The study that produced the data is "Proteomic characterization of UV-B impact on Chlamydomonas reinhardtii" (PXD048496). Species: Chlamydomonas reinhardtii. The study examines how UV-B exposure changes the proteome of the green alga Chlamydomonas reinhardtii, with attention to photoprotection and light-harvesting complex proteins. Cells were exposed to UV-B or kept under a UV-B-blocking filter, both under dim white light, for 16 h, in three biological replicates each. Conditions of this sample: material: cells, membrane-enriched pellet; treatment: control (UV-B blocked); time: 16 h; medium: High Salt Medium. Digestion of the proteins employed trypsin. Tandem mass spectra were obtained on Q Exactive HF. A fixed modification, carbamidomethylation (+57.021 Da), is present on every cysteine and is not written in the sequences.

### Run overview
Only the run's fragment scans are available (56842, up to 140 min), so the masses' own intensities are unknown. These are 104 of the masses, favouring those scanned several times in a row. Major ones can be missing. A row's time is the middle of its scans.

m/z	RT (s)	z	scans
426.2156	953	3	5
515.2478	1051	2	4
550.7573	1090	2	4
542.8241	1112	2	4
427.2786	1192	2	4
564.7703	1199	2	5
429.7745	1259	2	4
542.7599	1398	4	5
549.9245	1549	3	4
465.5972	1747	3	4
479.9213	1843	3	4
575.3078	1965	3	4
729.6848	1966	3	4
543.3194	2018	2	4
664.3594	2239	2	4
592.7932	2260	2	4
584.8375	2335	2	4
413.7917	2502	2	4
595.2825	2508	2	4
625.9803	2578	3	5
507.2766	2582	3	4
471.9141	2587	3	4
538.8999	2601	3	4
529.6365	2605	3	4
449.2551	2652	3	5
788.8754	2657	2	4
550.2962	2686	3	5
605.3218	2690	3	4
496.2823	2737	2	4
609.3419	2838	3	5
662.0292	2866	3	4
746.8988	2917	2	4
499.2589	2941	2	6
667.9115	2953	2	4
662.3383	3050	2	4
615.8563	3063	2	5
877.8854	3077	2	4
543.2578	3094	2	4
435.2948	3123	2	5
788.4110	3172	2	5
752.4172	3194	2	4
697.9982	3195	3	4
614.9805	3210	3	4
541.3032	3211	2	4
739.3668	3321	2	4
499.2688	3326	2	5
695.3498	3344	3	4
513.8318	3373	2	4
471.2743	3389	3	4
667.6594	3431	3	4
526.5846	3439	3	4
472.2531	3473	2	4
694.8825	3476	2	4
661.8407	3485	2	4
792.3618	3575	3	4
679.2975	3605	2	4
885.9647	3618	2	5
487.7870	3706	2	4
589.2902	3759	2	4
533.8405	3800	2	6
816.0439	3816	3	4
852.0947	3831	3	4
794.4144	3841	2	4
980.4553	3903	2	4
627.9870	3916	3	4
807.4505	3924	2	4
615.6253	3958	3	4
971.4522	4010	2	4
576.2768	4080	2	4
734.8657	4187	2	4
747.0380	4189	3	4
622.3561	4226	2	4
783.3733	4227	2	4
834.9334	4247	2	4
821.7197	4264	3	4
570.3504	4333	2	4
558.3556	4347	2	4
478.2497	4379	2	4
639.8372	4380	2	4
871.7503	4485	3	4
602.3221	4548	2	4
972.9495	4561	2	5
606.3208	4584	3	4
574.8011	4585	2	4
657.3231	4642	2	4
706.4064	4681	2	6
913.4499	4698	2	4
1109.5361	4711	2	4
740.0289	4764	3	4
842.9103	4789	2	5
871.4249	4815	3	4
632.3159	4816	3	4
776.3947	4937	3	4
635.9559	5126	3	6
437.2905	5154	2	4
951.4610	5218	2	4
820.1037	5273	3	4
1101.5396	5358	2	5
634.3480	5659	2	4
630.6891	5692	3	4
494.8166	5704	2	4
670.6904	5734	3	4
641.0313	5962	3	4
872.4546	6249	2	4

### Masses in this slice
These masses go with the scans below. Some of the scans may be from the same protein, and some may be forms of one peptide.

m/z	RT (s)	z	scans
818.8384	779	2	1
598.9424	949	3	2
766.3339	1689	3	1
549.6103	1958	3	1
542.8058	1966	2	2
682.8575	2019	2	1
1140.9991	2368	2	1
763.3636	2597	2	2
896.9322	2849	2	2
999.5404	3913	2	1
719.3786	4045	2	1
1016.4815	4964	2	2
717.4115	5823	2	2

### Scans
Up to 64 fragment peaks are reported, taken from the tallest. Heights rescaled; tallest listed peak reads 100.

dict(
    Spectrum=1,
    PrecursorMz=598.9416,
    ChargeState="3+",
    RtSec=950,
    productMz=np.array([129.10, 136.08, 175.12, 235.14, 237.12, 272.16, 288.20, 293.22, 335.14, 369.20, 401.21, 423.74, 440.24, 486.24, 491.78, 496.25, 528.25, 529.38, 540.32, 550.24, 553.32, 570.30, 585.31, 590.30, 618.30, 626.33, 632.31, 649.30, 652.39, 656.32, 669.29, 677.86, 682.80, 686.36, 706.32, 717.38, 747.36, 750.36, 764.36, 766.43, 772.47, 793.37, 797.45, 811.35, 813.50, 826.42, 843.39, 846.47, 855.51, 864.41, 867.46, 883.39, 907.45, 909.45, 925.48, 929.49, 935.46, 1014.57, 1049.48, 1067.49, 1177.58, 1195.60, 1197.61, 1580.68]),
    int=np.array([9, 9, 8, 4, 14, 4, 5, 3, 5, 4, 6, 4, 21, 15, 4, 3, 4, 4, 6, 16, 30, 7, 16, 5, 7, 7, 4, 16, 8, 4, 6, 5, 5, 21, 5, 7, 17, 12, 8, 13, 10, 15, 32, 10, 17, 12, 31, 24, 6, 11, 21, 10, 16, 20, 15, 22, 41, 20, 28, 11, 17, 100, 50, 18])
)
First choice: TYDENENYNVIAGHR
Certainty: 0.90
Alternatives: none
Fragment ions: imm(Y) = 136.08, y1 = 175.12, a2 = 237.12, y3 = 369.20, y4 = 440.24, y5 = 553.32, y6 = 652.39, y7 = 766.43, y8 = 929.49

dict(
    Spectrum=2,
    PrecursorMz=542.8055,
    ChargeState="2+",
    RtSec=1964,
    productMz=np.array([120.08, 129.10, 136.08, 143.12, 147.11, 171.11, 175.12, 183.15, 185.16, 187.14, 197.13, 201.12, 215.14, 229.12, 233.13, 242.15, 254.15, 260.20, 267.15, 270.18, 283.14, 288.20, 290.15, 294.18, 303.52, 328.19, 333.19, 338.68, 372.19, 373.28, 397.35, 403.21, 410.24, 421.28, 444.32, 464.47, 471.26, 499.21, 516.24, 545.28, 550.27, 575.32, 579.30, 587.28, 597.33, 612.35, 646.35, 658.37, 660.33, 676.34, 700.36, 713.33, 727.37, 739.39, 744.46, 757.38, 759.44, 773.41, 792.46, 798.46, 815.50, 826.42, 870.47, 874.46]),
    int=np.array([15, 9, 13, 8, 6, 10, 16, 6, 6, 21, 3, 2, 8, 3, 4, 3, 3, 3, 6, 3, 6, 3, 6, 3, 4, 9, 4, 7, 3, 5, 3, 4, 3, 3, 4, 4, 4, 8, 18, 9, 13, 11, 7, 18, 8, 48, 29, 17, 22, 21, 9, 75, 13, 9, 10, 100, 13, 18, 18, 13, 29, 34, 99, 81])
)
First choice: TLLGLAPEDR
Certainty: 0.99
Alternatives: none
Fragment ions: y1 = 175.12, a2 = 187.14, b2-18 = 197.13, b2 = 215.14, int(GLA) = 242.15, y2 = 290.15, y4-17 = 499.21, y4 = 516.24, y5 = 587.28, y6 = 700.36, y7 = 757.38, y8 = 870.47

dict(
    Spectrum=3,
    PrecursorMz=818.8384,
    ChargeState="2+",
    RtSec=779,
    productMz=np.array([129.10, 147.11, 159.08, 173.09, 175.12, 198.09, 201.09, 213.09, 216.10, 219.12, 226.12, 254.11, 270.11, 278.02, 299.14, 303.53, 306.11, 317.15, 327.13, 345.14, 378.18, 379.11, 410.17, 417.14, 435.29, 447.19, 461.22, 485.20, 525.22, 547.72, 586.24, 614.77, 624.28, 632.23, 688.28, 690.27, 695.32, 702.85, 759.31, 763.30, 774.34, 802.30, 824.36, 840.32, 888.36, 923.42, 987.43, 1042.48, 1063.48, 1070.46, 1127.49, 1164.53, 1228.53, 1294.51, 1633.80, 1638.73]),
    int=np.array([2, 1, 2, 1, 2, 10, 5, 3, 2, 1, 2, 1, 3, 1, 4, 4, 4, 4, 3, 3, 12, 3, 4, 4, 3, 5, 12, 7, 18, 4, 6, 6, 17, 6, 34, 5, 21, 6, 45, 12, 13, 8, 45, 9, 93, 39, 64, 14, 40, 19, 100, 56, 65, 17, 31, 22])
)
First choice: GSAETGM[+15.9949]VEAYM[+15.9949]CAK
Certainty: 0.99
Alternatives: none
Fragment ions: y1-18 = 129.10, y1 = 147.11, b3-18 = 198.09, b3 = 216.10, int(TGM[+15.9949]) = 306.11, a4 = 317.15, b4-18 = 327.13, b4 = 345.14, y3 = 378.18, int(M[+15.9949]CA) = 379.11, int(M[+15.9949]VEA) = 447.19, y4-64 = 461.22, b6-18 = 485.20, y4 = 525.22, y5-64 = 624.28, b7-18 = 632.23, y5 = 688.28, y6-64 = 695.32, y6 = 759.31, y7-64 = 824.36, y7 = 888.36, y8 = 987.43, y9-64 = 1070.46, y10-64 = 1127.49, y11-64 = 1228.53

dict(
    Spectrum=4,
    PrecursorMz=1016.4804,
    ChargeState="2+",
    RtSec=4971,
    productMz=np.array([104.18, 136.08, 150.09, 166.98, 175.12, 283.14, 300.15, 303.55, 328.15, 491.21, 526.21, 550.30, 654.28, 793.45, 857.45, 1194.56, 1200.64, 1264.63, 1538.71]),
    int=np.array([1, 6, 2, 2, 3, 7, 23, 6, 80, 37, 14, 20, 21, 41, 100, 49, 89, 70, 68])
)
First choice: [+27.9949]-EGLYYNPYFPGGAIAM[+15.9949]PK
Certainty: 0.40
Alternatives: none
Fragment ions: imm(Y) = 136.08, int(PGGA) = 283.14, a3 = 300.15, b3 = 328.15, b4 = 491.21, b5 = 654.28, y9 = 857.45, y12-64 = 1200.64, y12 = 1264.63

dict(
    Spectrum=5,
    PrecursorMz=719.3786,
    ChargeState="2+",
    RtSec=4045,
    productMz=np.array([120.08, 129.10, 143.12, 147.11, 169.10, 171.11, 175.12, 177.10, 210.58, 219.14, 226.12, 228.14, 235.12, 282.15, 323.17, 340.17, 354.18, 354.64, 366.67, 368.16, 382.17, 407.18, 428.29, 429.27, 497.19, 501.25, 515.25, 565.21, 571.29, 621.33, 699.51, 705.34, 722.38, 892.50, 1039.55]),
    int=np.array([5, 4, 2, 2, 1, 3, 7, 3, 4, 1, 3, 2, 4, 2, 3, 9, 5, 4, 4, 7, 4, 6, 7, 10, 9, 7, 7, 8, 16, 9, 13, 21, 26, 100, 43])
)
First choice: LGGGNFGITFEGLR
Certainty: 0.99
Alternatives: none
Fragment ions: imm(F) = 120.08, a2 = 143.12, b2 = 171.11, y1 = 175.12, b3 = 228.14, b5-17 = 382.17, y5 = 621.33, y6 = 722.38, y8 = 892.50, y9 = 1039.55

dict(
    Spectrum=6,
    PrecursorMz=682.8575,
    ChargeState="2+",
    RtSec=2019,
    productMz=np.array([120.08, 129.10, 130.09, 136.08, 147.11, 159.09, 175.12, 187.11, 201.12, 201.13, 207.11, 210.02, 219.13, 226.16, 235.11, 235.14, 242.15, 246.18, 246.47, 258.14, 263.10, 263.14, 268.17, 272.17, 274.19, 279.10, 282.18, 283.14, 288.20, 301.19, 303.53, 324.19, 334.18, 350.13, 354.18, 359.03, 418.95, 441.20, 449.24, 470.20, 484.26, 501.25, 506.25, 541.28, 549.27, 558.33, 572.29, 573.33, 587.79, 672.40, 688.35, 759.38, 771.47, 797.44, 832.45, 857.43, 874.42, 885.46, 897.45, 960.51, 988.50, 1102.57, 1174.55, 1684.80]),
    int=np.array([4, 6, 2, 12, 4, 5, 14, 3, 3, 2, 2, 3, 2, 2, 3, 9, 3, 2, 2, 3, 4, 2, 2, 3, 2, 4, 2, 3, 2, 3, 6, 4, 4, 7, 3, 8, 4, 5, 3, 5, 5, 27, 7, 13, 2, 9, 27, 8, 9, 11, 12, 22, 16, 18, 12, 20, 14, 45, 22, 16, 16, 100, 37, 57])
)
First choice: YVDTDVVVAEVR
Certainty: 0.99
Alternatives: none
Fragment ions: imm(Y) = 136.08, y1 = 175.12, a2 = 235.14, b2 = 263.14, y2 = 274.19, y5 = 573.33, y6 = 672.40, y7 = 771.47, y10 = 1102.57

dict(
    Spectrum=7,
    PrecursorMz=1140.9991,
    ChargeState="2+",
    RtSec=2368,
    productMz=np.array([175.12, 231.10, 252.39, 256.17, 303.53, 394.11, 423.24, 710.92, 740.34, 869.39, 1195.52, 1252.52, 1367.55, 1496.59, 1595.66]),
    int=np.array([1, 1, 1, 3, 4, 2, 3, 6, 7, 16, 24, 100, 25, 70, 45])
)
First choice: ALAAETEVEDGPNDEGEMFTR
Certainty: 0.99
Alternatives: none
Fragment ions: y1 = 175.12, int(ET) = 231.10, b3 = 256.17, y3 = 423.24, y6 = 740.34, y7 = 869.39, y10 = 1195.52, y11 = 1252.52, y12 = 1367.55, y13 = 1496.59, y14 = 1595.66

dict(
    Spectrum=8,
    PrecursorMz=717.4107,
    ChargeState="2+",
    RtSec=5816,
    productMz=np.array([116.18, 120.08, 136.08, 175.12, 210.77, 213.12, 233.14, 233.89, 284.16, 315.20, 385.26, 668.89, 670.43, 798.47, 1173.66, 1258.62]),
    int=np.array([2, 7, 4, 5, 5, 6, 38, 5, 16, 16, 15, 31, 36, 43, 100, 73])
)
First choice: FIDFLQSVVPIR
Certainty: 0.90
Alternatives: none
Fragment ions: imm(F) = 120.08, y1 = 175.12, y3 = 385.26, y6 = 670.43, y7 = 798.47, y10 = 1173.66

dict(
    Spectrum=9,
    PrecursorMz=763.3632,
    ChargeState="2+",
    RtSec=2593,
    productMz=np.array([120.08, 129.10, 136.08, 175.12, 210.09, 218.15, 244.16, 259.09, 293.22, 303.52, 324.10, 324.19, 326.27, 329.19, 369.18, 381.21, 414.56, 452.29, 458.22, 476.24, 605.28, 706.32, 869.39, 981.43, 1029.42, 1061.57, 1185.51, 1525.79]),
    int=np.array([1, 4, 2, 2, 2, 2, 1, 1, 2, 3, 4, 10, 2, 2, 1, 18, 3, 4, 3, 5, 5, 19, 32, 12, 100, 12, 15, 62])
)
First choice: QLVGVCYTEEEAK
Certainty: 0.99
Alternatives: none
Fragment ions: y1-18 = 129.10, imm(Y) = 136.08, y2 = 218.15, int(EE) = 259.09, int(CY) = 324.10, b3-17 = 324.19, y3-18 = 329.19, b4-17 = 381.21, y4-18 = 458.22, y4 = 476.24, y5 = 605.28, y6 = 706.32, y7 = 869.39, y8 = 1029.42, y10 = 1185.51

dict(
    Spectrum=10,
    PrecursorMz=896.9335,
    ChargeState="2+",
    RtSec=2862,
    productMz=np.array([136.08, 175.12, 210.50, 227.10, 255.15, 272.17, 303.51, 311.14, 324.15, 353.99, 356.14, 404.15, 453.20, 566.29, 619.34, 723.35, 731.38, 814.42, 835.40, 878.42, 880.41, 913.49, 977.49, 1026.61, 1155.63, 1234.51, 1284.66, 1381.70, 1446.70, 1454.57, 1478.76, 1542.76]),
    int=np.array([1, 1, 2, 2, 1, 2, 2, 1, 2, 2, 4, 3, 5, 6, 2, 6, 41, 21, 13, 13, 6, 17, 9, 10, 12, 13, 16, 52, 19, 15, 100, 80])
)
First choice: YSPPEELVM[+15.9949]PQSFPR
Certainty: 0.99
Alternatives: none
Fragment ions: imm(Y) = 136.08, y1 = 175.12, y2-17 = 255.15, y2 = 272.17, int(PPE) = 324.15, int(PEE) = 356.14, int(PPEE) = 453.20, int(PPEEL) = 566.29, y12^2+ = 723.35, y6 = 731.38, y7-64 = 814.42, y7 = 878.42, y8-64 = 913.49, y8 = 977.49, y11-64 = 1284.66, y12-64 = 1381.70, y13-64 = 1478.76, y13 = 1542.76

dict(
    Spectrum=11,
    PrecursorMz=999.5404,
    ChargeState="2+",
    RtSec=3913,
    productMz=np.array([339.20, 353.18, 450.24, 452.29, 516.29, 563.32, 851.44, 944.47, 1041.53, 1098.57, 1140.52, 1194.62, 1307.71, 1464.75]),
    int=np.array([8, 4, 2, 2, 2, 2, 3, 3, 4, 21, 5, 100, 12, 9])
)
First choice: [-17.0265]-QLQPLQLPAGETATAALHR
Certainty: 0.90
Alternatives: none
Fragment ions: int(LQP) = 339.20, b3 = 353.18, b4 = 450.24, int(LQPL) = 452.29, b5 = 563.32, y12 = 1194.62, y13 = 1307.71

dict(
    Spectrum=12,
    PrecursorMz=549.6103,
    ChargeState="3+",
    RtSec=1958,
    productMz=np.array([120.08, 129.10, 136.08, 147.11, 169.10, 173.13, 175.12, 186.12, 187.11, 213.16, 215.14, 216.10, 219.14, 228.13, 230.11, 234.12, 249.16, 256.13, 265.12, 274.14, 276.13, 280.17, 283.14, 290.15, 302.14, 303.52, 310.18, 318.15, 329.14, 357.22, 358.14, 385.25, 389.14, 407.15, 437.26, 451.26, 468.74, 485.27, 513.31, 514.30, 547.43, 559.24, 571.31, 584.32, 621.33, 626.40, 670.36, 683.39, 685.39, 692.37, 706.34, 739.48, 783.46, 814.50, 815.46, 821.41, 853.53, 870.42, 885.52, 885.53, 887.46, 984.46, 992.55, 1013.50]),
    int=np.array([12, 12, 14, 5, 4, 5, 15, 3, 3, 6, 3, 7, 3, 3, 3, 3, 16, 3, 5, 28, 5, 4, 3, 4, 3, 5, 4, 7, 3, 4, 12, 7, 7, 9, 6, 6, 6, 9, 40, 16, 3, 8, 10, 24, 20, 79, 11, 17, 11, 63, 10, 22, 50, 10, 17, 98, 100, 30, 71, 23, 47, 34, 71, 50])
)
First choice: VSDFGKNDTVFYVR
Certainty: 0.99
Alternatives: none
Fragment ions: imm(F) = 120.08, imm(Y) = 136.08, b2-18 = 169.10, y1 = 175.12, b2 = 187.11, a3 = 274.14, b3 = 302.14, y3 = 437.26, y9^2+ = 571.31, y4 = 584.32, y5 = 683.39, y8 = 1013.50

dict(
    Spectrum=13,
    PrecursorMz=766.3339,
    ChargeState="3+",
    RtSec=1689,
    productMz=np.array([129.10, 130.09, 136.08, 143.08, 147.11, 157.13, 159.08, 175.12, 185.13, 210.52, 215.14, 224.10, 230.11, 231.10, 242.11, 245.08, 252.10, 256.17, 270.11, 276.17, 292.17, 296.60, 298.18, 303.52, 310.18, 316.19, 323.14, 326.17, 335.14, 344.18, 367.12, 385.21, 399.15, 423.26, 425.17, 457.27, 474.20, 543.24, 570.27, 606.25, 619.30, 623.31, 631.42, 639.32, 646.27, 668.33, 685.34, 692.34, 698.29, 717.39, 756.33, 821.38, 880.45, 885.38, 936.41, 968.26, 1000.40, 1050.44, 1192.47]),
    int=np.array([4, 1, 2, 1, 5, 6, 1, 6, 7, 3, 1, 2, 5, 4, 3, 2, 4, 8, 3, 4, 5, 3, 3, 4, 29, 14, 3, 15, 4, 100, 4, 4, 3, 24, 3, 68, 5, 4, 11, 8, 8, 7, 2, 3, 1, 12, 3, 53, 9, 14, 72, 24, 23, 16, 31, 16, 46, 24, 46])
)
Relative to scan 7, this peptide measures about 16.00 Da heavier. The peaks in common include that scan's b3 and y1. Moved by the same mass: scan 7's y6 to 756.33, y7 to 885.38.
First choice: ALAAETEVEDGPNDEGEM[+15.9949]FTR
Certainty: 0.90
Alternatives: none
Fragment ions: a2 = 157.13, y1 = 175.12, b2 = 185.13, b3 = 256.17, int(DGP) = 270.11, y2 = 276.17, int(LAAE) = 385.21, y4 = 570.27, y10^2+ = 606.25, b7-18 = 668.33, y6 = 756.33, y7-64 = 821.38, y7 = 885.38, y8-64 = 936.41, y8 = 1000.40, y9-64 = 1050.44

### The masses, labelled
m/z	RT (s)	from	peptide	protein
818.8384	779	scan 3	GSAETGM[+15.9949]VEAYM[+15.9949]CAK	STL1
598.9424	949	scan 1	TYDENENYNVIAGHR	Uncharacterized protein (A0A2K3DMA3)
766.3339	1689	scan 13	ALAAETEVEDGPNDEGEM[+15.9949]FTR	cyc1
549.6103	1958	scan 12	VSDFGKNDTVFYVR	60S ribosomal export protein NMD3 (A0A2K3CWM0)
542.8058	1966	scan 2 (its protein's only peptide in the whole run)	TLLGLAPEDR	Nitroreductase domain-containing protein (A0A2K3DBM0) (rests on one peptide)
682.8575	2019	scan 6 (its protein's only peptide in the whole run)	YVDTDVVVAEVR	Uncharacterized protein (A0A2K3DQK0) (rests on one peptide)
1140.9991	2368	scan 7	ALAAETEVEDGPNDEGEMFTR	cyc1
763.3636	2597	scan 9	QLVGVCYTEEEAK	cyc1
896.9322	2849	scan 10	YSPPEELVM[+15.9949]PQSFPR	STL1
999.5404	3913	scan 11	[-17.0265]-QLQPLQLPAGETATAALHR	phosphoribosylformylglycinamidine synthase (A8J3Y6)
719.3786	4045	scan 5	LGGGNFGITFEGLR	STL1
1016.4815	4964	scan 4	[+27.9949]-EGLYYNPYFPGGAIAM[+15.9949]PK (only a guess)	cyc1, if the peptide is right
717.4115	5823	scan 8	FIDFLQSVVPIR	60S ribosomal export protein NMD3 (A0A2K3CWM0)

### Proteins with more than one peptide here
- Scans 3, 5 and 10: 3 peptides of Protein kinase (STL1, Q84V17). These scans cover residues 145-158, 206-220 and 368-382 of its 499 residues.
- Scans 7, 9 and 13: 2 peptides of Cytochrome c1 (cyc1, Q9FQ96). These scans cover residues 123-156 of its 314 residues. Scan 4 may belong here too.
- Scans 8 and 12: 2 peptides of 60S ribosomal export protein NMD3 (CHLRE_15g640250v5, A0A2K3CWM0). These scans cover residues 211-222 and 396-409 of its 612 residues.